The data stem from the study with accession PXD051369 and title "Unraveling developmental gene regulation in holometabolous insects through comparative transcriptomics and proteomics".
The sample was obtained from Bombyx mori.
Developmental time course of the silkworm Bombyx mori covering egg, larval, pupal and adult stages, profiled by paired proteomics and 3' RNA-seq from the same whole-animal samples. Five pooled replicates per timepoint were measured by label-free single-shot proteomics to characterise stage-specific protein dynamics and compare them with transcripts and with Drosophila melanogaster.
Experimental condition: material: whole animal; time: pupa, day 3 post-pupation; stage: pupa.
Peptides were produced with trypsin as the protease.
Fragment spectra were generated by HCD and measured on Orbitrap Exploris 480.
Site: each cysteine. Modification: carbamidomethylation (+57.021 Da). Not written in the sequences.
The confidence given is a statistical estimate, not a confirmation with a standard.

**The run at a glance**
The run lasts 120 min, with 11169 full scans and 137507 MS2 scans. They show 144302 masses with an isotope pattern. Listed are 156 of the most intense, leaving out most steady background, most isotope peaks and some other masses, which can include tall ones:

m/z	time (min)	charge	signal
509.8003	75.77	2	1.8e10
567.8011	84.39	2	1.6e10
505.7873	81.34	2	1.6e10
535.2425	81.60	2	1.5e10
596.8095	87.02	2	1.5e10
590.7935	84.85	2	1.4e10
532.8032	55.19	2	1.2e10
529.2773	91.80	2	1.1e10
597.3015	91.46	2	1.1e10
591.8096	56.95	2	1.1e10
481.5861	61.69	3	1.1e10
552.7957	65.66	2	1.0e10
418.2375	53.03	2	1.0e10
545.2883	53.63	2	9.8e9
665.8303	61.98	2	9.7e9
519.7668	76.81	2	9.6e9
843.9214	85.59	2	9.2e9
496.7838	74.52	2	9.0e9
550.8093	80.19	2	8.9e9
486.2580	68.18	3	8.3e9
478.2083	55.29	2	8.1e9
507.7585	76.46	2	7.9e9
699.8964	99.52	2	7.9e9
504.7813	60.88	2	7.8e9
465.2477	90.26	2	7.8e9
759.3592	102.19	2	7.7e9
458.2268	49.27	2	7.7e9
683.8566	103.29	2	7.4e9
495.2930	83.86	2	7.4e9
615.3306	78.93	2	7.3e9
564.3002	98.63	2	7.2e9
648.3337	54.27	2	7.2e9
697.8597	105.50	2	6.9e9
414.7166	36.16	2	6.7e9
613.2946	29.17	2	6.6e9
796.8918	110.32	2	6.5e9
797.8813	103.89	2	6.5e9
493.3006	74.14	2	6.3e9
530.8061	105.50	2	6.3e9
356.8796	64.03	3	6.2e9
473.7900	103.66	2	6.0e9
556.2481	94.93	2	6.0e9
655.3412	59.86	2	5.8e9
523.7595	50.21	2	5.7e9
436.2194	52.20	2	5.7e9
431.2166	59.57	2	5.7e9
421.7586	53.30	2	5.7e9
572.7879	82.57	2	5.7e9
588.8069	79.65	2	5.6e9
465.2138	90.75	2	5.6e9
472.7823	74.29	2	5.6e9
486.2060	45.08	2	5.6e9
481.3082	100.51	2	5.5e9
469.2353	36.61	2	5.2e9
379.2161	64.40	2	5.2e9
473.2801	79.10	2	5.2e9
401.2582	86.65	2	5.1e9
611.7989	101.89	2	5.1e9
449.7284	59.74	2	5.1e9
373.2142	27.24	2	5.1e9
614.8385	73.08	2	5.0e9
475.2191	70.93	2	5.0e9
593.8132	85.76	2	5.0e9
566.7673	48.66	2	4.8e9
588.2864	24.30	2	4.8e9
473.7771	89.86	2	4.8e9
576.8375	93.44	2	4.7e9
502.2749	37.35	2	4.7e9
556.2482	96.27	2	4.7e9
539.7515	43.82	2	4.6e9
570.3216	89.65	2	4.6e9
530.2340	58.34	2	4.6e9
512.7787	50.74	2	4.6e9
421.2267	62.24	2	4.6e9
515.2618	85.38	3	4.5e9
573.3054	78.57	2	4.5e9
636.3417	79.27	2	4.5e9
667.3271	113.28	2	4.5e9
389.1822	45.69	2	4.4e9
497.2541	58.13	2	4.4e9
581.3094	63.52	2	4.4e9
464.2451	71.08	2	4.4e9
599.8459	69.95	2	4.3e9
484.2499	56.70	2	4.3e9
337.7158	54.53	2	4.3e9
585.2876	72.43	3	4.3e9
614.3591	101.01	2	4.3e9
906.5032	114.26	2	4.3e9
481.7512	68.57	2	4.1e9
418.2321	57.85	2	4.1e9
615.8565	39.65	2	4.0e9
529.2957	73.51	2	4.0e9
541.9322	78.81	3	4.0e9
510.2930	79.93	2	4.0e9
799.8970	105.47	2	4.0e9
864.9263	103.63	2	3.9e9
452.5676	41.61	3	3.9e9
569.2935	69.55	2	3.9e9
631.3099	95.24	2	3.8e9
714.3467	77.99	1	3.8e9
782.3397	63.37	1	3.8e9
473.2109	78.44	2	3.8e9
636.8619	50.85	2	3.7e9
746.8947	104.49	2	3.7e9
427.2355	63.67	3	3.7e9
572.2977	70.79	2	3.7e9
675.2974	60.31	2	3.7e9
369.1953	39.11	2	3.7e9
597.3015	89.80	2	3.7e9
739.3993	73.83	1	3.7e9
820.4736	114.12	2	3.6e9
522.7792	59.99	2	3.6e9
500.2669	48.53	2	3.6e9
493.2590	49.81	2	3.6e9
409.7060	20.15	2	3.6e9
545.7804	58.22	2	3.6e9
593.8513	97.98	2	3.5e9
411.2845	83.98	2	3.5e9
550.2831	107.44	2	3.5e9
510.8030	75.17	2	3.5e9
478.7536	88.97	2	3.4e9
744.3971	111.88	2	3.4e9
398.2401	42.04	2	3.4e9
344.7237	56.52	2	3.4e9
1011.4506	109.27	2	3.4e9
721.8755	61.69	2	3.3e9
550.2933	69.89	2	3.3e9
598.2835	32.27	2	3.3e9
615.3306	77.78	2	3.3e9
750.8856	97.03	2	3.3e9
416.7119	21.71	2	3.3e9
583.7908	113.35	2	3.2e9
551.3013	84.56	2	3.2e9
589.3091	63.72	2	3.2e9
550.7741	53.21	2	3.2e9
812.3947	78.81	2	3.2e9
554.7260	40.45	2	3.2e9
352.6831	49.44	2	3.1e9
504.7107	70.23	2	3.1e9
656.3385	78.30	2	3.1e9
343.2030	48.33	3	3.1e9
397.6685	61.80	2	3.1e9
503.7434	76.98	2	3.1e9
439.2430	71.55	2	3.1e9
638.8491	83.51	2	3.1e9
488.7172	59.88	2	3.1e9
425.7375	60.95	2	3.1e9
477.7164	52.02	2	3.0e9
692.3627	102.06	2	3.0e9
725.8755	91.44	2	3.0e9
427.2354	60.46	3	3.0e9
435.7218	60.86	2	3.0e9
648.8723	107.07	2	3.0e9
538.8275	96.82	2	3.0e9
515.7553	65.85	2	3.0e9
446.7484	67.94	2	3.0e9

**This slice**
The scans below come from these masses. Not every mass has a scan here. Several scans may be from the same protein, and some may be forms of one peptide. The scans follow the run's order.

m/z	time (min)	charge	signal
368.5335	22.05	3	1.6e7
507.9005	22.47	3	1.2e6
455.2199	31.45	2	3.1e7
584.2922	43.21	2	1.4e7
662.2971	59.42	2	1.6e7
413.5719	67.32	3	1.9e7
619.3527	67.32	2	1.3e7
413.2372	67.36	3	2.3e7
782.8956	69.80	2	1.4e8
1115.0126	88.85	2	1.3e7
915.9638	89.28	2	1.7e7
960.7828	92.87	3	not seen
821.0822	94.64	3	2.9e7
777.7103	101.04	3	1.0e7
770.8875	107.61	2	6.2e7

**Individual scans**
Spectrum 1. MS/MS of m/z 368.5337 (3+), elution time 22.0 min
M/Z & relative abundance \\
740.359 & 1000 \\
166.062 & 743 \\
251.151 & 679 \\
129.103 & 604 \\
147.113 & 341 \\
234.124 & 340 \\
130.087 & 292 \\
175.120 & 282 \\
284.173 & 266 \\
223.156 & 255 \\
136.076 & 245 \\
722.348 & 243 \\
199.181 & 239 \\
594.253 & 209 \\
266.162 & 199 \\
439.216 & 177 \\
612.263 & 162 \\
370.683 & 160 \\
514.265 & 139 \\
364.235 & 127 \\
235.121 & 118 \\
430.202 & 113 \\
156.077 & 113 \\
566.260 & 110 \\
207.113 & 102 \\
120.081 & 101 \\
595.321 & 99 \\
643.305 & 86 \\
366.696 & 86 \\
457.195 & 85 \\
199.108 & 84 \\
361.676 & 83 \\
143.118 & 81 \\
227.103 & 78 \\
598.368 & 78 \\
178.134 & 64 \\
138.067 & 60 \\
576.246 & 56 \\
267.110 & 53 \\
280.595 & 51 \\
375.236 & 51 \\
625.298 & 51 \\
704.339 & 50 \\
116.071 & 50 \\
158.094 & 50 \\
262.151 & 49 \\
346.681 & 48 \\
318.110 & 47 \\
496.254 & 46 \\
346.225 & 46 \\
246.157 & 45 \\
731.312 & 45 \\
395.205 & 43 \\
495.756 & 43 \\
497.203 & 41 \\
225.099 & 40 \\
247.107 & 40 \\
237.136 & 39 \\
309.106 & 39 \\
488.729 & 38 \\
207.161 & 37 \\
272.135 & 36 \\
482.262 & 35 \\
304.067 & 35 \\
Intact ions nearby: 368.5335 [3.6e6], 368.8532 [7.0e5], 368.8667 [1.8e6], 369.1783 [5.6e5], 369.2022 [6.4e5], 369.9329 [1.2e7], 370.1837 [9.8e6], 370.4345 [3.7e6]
Match: LIHPETEHK (prob. 0.99)
Source protein: Putative cuticle protein (BmorCPG9, C0H6D6)
Fragment ions: y1-H2O at 129.103 | y1-NH3 at 130.087 | y1 at 147.113 | a2 at 199.181 | y3^2+ at 207.113 | y2-H2O at 266.162 | y2 at 284.173 | b3-H2O at 346.225 | y6-H2O^2+ at 361.676 | b3 at 364.235 | y6^2+ at 370.683 | y3-H2O at 395.205 | y7-H2O^2+ at 430.202 | y7^2+ at 439.216 | int PETE at 457.195 | y8^2+ at 495.756 | y4-H2O at 496.254 | int ETEH at 497.203 | y4 at 514.265 | int PETEH at 594.253 | y5-H2O at 625.298 | y5 at 643.305 | y6-H2O at 722.348 | y6 at 740.359

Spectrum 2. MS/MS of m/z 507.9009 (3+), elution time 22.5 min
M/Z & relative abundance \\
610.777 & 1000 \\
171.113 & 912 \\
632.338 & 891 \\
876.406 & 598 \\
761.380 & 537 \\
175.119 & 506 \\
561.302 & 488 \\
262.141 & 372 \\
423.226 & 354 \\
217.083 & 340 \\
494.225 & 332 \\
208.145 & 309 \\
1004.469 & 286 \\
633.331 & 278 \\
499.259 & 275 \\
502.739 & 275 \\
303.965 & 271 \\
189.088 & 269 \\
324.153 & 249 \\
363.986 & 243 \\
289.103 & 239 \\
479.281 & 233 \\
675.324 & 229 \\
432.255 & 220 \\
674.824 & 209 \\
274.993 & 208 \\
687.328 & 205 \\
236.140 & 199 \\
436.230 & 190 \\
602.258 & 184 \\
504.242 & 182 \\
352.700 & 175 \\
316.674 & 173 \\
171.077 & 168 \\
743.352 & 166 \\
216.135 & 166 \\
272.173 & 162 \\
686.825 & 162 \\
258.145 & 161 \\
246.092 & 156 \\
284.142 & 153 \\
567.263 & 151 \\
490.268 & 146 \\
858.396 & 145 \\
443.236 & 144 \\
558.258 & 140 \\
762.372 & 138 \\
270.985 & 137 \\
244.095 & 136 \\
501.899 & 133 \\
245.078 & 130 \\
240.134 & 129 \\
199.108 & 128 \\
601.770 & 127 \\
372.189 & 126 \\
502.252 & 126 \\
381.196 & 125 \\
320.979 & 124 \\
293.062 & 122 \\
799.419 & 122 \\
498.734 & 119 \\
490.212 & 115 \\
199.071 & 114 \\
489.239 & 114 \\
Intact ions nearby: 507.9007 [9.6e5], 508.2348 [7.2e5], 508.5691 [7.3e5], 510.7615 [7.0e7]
Match: no reliable match

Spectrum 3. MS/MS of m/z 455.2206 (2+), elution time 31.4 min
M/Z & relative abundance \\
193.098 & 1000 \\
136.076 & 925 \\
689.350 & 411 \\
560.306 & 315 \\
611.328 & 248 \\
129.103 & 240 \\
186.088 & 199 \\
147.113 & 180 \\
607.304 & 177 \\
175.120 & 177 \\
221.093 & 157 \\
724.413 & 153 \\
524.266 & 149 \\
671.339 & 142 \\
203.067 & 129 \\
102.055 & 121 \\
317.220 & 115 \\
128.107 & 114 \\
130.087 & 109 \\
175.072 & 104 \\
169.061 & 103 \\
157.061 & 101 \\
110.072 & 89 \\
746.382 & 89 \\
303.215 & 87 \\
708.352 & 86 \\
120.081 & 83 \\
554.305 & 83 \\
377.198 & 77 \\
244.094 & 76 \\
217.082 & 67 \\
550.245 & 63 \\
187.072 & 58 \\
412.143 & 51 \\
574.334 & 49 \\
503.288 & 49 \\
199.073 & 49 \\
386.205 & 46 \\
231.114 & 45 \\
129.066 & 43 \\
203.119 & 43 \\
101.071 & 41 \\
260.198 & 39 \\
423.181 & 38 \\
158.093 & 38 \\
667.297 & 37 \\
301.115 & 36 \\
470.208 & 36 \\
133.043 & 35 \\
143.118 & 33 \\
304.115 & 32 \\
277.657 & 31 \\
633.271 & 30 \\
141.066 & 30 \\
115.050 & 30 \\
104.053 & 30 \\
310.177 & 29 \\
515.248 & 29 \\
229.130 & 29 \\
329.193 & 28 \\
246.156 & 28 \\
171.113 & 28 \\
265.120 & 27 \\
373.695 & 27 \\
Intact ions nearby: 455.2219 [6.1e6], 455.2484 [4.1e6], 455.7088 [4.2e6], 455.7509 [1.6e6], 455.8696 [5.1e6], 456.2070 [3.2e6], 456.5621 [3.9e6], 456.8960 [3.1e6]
Match: GYEGGEGLK (prob. 0.99)
Source protein: Putative cuticle protein (BmorCPG9, C0H6D6)
Fragment ions: imm E at 102.055 | int GG at 115.050 | y1-H2O at 129.103 | y1-NH3 at 130.087 | imm Y at 136.076 | int GL-CO at 143.118 | y1 at 147.113 | int EG-H2O at 169.061 | int GL at 171.113 | int EG at 187.072 | a2 at 193.098 | b2 at 221.093 | int EGG at 244.094 | y2 at 260.198 | int GGEG at 301.115 | y3 at 317.220 | y5 at 503.288 | y6 at 560.306 | y7-H2O at 671.339 | y7 at 689.350
Probably co-isolated: GQIGPQGPR/2 at m/z 455.25, with y1 at 175.120 | b2 at 186.088 | y3 at 329.193 | y5 at 554.305 | y6 at 611.328 | y7 at 724.413

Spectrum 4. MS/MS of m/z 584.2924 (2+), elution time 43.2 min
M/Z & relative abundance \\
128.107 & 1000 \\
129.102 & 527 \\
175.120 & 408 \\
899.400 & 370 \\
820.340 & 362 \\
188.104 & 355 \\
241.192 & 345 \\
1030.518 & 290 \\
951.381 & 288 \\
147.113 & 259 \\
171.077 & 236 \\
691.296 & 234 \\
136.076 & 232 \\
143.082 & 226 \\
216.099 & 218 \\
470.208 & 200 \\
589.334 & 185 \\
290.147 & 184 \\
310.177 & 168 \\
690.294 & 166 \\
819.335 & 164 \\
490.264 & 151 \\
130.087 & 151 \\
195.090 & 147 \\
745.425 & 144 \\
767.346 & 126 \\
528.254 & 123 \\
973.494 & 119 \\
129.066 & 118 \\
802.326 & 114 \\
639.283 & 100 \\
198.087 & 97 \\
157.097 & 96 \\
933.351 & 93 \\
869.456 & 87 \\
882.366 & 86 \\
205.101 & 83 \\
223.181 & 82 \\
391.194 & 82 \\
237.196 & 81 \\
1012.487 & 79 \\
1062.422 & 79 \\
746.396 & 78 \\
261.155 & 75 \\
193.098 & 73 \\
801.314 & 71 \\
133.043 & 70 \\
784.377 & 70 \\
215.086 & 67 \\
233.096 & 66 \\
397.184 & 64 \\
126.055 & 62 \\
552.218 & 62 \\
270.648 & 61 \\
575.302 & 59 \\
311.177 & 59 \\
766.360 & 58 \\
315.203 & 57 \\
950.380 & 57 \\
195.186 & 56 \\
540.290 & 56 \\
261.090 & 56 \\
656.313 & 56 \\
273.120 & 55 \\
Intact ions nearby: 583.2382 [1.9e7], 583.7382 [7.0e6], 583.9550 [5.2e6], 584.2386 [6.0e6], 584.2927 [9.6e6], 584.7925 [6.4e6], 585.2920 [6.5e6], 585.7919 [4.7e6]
Match: HGGGLVLEDDR (prob. 0.90)
Source protein: Putative cuticle protein (BmorCPG9, C0H6D6)
Fragment ions: y1 at 175.120 | b2 at 195.090 | y2-NH3 at 273.120 | y2 at 290.147 | y9 at 973.494 | y10 at 1030.518

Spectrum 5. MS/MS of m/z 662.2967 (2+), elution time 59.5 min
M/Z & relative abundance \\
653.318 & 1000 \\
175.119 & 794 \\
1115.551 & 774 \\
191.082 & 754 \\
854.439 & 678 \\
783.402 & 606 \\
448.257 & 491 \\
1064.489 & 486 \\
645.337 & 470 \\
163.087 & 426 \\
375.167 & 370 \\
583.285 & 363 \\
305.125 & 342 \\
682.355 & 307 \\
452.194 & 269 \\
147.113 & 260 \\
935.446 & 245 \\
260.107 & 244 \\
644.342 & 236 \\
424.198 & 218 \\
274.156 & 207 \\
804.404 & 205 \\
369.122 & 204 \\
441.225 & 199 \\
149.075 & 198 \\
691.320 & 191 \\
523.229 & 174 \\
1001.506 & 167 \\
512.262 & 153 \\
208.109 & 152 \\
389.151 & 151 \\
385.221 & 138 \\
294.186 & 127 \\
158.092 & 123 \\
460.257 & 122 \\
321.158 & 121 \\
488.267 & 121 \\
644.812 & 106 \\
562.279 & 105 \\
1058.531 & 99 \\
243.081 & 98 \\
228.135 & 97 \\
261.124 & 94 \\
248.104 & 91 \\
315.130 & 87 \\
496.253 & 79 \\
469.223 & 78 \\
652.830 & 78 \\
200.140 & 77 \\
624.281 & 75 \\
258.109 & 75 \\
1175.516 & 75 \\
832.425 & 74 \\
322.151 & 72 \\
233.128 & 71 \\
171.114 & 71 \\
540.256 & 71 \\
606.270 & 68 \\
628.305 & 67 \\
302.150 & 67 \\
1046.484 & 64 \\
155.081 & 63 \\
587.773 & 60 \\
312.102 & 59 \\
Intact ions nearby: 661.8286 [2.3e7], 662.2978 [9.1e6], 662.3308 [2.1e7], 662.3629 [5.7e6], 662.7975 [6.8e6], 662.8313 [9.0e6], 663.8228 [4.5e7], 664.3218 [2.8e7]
Match: MQEMLEQMQR (prob. 0.99)
Source protein: Septin (732880, Q1HQB2)
Fragment ions: y1-NH3 at 158.092 | y1 at 175.119 | b2-NH3 at 243.081 | b2 at 260.107 | b3 at 389.151 | y4 at 562.279 | y9-H2O^2+ at 587.773 | y5 at 691.320 | y6 at 804.404 | y7 at 935.446 | y8-H2O at 1046.484 | y8 at 1064.489 | y9-NH3 at 1175.516

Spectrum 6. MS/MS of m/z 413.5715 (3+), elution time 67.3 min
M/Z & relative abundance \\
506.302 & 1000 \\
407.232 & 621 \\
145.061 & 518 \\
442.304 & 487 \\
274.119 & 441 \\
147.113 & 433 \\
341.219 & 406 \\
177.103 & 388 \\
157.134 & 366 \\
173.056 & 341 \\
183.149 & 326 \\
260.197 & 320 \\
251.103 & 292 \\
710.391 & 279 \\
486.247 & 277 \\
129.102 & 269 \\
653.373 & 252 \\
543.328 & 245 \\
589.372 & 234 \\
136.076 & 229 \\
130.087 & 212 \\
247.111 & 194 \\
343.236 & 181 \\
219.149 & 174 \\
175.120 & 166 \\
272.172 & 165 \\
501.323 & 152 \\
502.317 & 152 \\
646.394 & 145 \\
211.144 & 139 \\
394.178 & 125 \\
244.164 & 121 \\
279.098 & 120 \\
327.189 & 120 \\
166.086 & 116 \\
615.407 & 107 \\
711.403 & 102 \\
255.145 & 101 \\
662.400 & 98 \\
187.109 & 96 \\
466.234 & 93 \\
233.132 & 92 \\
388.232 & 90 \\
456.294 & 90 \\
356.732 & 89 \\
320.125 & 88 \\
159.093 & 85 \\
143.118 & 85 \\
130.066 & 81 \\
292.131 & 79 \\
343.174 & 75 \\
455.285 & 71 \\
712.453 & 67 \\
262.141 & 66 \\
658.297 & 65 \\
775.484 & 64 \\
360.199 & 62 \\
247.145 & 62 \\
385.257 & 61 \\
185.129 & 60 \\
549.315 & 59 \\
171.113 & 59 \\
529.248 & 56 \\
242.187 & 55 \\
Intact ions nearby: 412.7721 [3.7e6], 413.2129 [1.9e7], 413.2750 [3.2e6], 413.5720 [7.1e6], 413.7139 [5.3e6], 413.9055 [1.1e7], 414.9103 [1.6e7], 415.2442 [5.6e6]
Match: AIDYILAHPPK isolated at M+1 (prob. 0.99)
Source protein: Putative cuticle protein (BmorCPR42, C0H6N4)
Fragment ions: y1-H2O at 129.102 | y1-NH3 at 130.087 | imm Y at 136.076 | y1 at 147.113 | a2 at 157.134 | y3^2+ at 171.113 | b2 at 185.129 | y2 at 244.164 | y3 at 341.219 | precursor-H2O^3+ at 407.232 | y5 at 549.315 | y6 at 662.400 | y7 at 775.484

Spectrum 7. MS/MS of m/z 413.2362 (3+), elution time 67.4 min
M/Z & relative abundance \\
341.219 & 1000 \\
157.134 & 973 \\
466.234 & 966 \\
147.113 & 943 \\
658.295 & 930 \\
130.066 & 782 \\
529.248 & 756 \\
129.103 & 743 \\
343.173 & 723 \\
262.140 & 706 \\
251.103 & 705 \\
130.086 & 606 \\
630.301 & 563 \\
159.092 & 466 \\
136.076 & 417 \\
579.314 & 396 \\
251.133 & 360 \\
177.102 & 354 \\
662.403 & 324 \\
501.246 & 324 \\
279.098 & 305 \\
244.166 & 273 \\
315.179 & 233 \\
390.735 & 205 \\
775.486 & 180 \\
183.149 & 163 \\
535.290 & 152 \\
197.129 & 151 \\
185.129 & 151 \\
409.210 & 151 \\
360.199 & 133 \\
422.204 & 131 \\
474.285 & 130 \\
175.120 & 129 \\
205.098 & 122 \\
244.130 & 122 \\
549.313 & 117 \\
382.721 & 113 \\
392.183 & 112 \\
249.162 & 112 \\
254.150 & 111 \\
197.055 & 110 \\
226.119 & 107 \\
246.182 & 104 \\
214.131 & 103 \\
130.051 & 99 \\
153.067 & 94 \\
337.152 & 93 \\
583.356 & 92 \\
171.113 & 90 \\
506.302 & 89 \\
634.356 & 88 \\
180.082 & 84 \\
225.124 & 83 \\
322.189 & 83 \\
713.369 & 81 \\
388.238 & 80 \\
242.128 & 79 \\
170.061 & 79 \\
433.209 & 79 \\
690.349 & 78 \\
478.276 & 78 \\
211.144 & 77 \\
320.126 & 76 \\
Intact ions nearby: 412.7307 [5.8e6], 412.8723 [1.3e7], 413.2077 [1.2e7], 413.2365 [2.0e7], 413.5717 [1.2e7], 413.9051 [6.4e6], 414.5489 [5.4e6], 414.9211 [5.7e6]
Match: AIDYILAHPPK (prob. 0.99)
Source protein: Putative cuticle protein (BmorCPR42, C0H6N4)
Fragment ions: y1-H2O at 129.103 | y1-NH3 at 130.086 | imm Y at 136.076 | y1 at 147.113 | a2 at 157.134 | y3^2+ at 171.113 | b2 at 185.129 | y2 at 244.166 | int LAH at 322.189 | y3 at 341.219 | int IDY at 392.183 | y4 at 478.276 | y5 at 549.313 | y6 at 662.403 | y7 at 775.486
Probably co-isolated: RGEWEIGFDK/3 at m/z 412.87, with b2 at 214.131 | y2 at 262.140 | b3 at 343.173 | y3 at 409.210 | y5 at 579.314 | b5 at 658.295

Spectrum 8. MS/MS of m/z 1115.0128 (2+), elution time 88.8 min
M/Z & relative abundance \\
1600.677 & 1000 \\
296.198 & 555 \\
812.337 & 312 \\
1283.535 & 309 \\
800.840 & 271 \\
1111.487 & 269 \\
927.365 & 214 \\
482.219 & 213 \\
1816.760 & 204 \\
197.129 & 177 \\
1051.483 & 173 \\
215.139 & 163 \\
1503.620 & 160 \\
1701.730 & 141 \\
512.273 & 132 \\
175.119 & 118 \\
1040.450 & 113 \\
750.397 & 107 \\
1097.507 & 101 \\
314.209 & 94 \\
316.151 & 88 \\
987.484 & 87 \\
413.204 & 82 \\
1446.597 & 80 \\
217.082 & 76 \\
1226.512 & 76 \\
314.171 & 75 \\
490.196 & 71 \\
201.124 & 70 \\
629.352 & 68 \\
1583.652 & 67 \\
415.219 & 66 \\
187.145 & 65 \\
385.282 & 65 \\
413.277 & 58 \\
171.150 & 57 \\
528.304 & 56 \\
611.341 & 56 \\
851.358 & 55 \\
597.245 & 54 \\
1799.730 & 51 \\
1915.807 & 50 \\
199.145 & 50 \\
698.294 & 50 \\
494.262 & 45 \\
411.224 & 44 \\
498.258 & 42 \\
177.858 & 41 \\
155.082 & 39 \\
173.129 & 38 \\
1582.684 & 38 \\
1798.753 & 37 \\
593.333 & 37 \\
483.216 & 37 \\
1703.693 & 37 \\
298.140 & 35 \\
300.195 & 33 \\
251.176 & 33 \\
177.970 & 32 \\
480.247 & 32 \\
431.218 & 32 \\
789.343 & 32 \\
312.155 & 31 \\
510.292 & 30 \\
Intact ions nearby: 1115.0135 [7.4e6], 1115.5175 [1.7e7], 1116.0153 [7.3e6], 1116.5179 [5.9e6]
Match: LTVVDTPGYGDAIDNTDCFR (prob. 0.99)
Source protein: Septin (732880, Q1HQB2)
Fragment ions: int PG at 155.082 | int VV-CO at 171.150 | int TV-CO at 173.129 | y1 at 175.119 | a2 at 187.145 | b2-H2O at 197.129 | int VV at 199.145 | int TV at 201.124 | b2 at 215.139 | int DT at 217.082 | b3-H2O at 296.198 | int VDT-H2O at 298.140 | int TVV at 300.195 | int VVD at 314.171 | b3 at 314.209 | int VDT at 316.151 | a4 at 385.282 | int VDTP at 413.204 | b4 at 413.277 | int TVVD at 415.219 | y3 at 482.219 | int PGYGD at 490.196 | b5-H2O at 510.292 | b5 at 528.304 | y4 at 597.245 | b6-H2O at 611.341 | b6 at 629.352 | y5 at 698.294 | y14^2+ at 800.840 | y6 at 812.337 | y15^2+ at 851.358 | y7 at 927.365 | y8 at 1040.450 | y9 at 1111.487 | y10 at 1226.512 | y11 at 1283.535 | y12 at 1446.597 | y13 at 1503.620 | y14-NH3 at 1583.652 | y14 at 1600.677 | y15 at 1701.730 | y16-H2O at 1798.753 | y16-NH3 at 1799.730 | y16 at 1816.760 | y17 at 1915.807

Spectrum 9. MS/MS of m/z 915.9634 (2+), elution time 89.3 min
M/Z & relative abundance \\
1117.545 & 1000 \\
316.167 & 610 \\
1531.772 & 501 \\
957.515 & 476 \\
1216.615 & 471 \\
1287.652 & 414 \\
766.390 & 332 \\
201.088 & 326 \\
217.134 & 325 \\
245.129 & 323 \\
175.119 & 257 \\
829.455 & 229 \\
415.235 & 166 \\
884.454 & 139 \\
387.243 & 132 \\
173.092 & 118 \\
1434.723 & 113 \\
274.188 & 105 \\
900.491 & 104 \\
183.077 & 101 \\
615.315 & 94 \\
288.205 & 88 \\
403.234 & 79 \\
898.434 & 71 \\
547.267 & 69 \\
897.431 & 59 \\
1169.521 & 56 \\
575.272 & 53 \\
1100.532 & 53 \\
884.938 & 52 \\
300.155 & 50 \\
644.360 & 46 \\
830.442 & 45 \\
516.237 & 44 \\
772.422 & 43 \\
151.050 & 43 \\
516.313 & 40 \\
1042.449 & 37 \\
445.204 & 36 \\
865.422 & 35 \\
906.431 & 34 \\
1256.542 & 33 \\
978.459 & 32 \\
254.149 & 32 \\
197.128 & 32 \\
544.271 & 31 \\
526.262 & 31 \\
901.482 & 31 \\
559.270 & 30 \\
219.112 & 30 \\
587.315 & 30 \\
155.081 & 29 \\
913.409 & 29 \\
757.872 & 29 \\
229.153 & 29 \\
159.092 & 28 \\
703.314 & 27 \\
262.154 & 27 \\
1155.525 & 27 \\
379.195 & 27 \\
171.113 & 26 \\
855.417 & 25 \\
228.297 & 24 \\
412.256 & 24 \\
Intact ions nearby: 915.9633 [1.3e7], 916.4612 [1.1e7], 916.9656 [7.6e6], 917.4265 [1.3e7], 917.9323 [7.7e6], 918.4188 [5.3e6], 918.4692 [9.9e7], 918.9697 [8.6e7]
Match: EAVPFAVCGAGQQLEVR (prob. 0.99)
Source protein: Septin (732880, Q1HQB2)
Fragment ions: int AV at 171.113 | a2 at 173.092 | y1 at 175.119 | b2-H2O at 183.077 | int VP at 197.128 | b2 at 201.088 | int PF-CO at 217.134 | int FA at 219.112 | int PF at 245.129 | y2 at 274.188 | b3 at 300.155 | int PFA at 316.167 | b4-H2O at 379.195 | y3 at 403.234 | int AVPF at 415.235 | y4 at 516.313 | b5-H2O at 526.262 | b6 at 615.315 | y14-NH3^2+ at 757.872 | y14^2+ at 766.390 | y7 at 829.455 | y8 at 900.491 | y9 at 957.515 | y10 at 1117.545 | y11 at 1216.615 | y12 at 1287.652 | y13 at 1434.723 | y14 at 1531.772

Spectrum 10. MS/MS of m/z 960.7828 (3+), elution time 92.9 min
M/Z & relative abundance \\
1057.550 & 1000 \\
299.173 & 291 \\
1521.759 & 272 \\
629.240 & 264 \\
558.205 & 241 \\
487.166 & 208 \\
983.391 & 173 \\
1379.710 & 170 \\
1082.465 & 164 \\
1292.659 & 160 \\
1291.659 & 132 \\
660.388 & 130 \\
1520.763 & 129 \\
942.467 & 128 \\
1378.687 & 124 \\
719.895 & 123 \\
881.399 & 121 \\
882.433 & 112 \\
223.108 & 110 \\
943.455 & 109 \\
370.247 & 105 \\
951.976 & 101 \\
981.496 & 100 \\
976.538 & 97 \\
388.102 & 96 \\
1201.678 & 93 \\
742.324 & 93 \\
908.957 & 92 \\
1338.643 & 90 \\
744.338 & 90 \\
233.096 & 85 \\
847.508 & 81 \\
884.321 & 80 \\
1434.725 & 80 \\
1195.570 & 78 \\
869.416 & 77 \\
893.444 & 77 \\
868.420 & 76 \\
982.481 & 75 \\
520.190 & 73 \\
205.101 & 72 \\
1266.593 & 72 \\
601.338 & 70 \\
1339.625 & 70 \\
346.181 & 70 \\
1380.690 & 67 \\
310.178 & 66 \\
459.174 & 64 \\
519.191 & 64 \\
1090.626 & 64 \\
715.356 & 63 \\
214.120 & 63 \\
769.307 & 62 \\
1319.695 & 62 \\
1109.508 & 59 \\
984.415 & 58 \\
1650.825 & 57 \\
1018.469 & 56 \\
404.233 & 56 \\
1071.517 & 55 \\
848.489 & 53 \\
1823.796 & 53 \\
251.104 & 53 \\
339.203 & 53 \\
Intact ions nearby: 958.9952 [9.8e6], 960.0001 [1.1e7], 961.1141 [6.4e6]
Match: TMLITHMQDLQ(deam)EVTQEVHYENYR isolated at M+1 (prob. 0.40); else TMLITHMQDLQEVTQ(deam)EVHYENYR isolated at M+1 (prob. 0.30); else TMLITHMQDLQEVTQEVHYENYR isolated at M+2 (prob. 0.10); else other (prob. 0.20)
A deamidated peptide is hard to tell from a heavier isotope of the unmodified one.
Source protein: Septin (732880, Q1HQB2), if the peptide is right
Fragment ions (top candidate): a2 at 205.101 | b2 at 233.096 | b3 at 346.181 | y5 at 744.338 | y6 at 881.399 | b9 at 1071.517 | y8 at 1109.508

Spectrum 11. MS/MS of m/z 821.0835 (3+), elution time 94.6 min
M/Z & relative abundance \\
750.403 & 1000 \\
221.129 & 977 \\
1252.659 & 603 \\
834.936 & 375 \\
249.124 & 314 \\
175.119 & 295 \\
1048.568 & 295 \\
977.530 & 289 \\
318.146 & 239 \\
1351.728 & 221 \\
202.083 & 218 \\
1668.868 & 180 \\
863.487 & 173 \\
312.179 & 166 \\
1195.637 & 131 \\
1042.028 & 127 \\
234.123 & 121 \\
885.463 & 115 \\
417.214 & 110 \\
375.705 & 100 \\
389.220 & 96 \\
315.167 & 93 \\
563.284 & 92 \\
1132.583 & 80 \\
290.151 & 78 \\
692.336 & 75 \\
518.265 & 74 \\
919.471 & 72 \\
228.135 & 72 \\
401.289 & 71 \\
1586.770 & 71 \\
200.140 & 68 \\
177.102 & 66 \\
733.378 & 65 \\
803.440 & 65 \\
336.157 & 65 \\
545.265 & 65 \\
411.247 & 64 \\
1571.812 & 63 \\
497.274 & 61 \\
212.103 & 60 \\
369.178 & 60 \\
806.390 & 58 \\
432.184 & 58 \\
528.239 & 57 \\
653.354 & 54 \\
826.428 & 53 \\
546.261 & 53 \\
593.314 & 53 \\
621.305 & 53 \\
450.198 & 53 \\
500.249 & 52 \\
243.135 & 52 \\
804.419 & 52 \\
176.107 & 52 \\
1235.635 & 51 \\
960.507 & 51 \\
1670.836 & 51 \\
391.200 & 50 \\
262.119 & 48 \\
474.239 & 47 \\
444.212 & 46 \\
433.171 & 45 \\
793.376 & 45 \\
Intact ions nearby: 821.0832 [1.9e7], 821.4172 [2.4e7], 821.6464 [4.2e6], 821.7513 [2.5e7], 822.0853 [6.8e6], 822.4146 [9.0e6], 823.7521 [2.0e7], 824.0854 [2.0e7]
Match: TFSNLETPGYVGFANLPNQVHR (prob. 0.99)
Source protein: Septin (732880, Q1HQB2)
Fragment ions: y1 at 175.119 | int NL-CO at 200.140 | int SN at 202.083 | int PN at 212.103 | a2 at 221.129 | int NL at 228.135 | int LE at 243.135 | b2 at 249.124 | y2 at 312.179 | int SNL at 315.167 | b3-H2O at 318.146 | b3 at 336.157 | y6^2+ at 375.705 | y3 at 411.247 | int PGYV at 417.214 | b4-NH3 at 433.171 | int SNLE at 444.212 | b4 at 450.198 | int PGYVG at 474.239 | b5-NH3 at 546.261 | b5 at 563.284 | int PGYVGF at 621.305 | y5 at 653.354 | y6-NH3 at 733.378 | y6 at 750.403 | b7 at 793.376 | y15-NH3^2+ at 826.428 | y15^2+ at 834.936 | y7 at 863.487 | y16^2+ at 885.463 | y8-NH3 at 960.507 | y8 at 977.530 | y9 at 1048.568 | y10 at 1195.637 | y11-NH3 at 1235.635 | y11 at 1252.659 | y12 at 1351.728 | y14 at 1571.812 | y15 at 1668.868

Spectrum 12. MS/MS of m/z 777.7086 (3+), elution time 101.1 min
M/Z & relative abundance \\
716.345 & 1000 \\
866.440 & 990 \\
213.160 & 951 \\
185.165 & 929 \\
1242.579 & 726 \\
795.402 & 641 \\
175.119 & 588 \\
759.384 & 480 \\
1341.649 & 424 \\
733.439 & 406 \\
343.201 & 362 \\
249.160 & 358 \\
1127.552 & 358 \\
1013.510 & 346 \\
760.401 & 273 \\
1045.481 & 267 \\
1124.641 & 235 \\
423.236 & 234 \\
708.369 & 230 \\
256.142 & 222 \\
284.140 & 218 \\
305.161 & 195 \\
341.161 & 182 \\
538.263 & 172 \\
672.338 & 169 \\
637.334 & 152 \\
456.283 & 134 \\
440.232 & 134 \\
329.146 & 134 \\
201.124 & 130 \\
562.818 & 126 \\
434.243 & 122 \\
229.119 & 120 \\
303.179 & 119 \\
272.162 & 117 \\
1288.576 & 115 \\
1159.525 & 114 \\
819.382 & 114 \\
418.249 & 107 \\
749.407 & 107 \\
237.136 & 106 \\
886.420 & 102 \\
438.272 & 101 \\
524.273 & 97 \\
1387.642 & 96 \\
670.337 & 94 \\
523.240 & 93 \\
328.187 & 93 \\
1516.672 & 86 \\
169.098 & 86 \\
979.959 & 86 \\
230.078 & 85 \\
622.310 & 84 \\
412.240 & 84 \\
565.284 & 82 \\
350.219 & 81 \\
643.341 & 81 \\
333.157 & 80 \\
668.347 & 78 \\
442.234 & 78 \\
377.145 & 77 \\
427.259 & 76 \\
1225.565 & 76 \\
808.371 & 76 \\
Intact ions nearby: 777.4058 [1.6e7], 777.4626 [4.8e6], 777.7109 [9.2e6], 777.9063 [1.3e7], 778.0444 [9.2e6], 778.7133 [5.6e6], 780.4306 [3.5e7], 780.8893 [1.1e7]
Match: LYPWGVVEVENPEHCDFIK (prob. 0.90)
Source protein: Septin (732880, Q1HQB2)
Fragment ions: a2 at 249.160 | y5-NH3^2+ at 333.157 | y8^2+ at 523.240 | y13^2+ at 808.371 | y6 at 819.382 | y15^2+ at 886.420 | y8 at 1045.481 | y9 at 1159.525 | y10 at 1288.576 | y11 at 1387.642 | y12 at 1516.672
Probably co-isolated: VLVDNFASAVDFTR/2 at m/z 777.40, with y1 at 175.119 | b2 at 213.160 | y3 at 423.236 | y4 at 538.263 | y5 at 637.334 | y6 at 708.369 | y7 at 795.402 | y8 at 866.440 | y9 at 1013.510 | y10 at 1127.552 | y11 at 1242.579 | y12 at 1341.649

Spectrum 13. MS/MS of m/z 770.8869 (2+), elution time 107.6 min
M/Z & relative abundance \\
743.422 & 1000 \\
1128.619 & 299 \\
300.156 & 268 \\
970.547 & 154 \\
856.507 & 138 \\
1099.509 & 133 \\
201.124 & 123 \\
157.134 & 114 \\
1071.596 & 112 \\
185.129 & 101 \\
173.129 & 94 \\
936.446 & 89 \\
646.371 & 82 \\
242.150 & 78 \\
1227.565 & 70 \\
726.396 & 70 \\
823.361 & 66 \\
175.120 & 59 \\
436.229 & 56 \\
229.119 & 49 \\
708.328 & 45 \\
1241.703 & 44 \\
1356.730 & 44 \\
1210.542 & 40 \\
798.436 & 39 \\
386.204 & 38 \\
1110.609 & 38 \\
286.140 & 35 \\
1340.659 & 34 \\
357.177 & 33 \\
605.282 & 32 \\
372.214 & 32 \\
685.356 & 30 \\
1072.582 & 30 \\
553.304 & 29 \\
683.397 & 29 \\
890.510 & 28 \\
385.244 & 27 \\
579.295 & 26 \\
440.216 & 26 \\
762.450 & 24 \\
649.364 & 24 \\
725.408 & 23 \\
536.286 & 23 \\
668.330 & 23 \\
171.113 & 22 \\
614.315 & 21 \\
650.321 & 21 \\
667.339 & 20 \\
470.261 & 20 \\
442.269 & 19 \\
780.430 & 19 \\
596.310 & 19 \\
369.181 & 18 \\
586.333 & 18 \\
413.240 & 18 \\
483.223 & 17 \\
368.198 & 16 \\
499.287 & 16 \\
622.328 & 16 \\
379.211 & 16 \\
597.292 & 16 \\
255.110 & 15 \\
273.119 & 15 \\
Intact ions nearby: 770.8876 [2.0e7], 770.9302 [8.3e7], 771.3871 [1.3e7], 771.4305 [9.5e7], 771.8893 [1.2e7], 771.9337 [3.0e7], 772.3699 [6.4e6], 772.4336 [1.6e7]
Match: SIIQYIDEQFER (prob. 0.99)
Source protein: Septin (732880, Q1HQB2)
Fragment ions: a2 at 173.129 | y1 at 175.120 | b2 at 201.124 | b4 at 442.269 | y4 at 579.295 | y9-H2O^2+ at 605.282 | y5 at 708.328 | y6 at 823.361 | y7 at 936.446 | y8 at 1099.509 | y9-NH3 at 1210.542 | y9 at 1227.565 | y10 at 1340.659
Probably co-isolated: ALDLGTNLPPLGGFR/2 at m/z 770.93, with b2 at 185.129 | b3 at 300.156 | y3 at 379.211 | b4 at 413.240 | y4 at 436.229 | b5 at 470.261 | y6 at 646.371 | b7 at 685.356 | y7 at 743.422 | b8 at 798.436 | y8 at 856.507 | y9 at 970.547 | y10 at 1071.596 | y11 at 1128.619 | y12 at 1241.703 | y13 at 1356.730

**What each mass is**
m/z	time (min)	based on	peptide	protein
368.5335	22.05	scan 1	LIHPETEHK	BmorCPG9
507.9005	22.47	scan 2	unassigned	-
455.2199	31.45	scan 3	GYEGGEGLK	BmorCPG9
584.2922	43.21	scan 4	HGGGLVLEDDR	BmorCPG9
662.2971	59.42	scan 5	MQEMLEQMQR	Septin (Q1HQB2)
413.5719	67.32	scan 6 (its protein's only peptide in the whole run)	AIDYILAHPPK isolated at M+1	BmorCPR42 (rests on one peptide)
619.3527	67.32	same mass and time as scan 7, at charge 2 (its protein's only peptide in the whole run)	AIDYILAHPPK	BmorCPR42 (rests on one peptide)
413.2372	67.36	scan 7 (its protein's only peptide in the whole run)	AIDYILAHPPK	BmorCPR42 (rests on one peptide)
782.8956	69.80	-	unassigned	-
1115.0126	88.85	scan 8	LTVVDTPGYGDAIDNTDCFR	Septin (Q1HQB2)
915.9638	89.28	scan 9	EAVPFAVCGAGQQLEVR	Septin (Q1HQB2)
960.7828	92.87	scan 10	TMLITHMQDLQ(deam)EVTQEVHYENYR isolated at M+1 (only a guess)	Septin (Q1HQB2), if the peptide is right
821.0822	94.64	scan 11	TFSNLETPGYVGFANLPNQVHR	Septin (Q1HQB2)
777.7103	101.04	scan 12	LYPWGVVEVENPEHCDFIK	Septin (Q1HQB2)
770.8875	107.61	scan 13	SIIQYIDEQFER	Septin (Q1HQB2)

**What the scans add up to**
- Scans 1, 3 and 4: 3 peptides of Putative cuticle protein (BmorCPG9, C0H6D6). These scans cover residues 92-111 and 166-174 of its 209 residues.
- Scans 5, 8, 9, 11, 12 and 13: 6 peptides of Septin (732880, Q1HQB2). These scans cover residues 8-29, 97-128, 233-249, 257-275 and 353-362 of its 379 residues. Scan 10 may belong here too.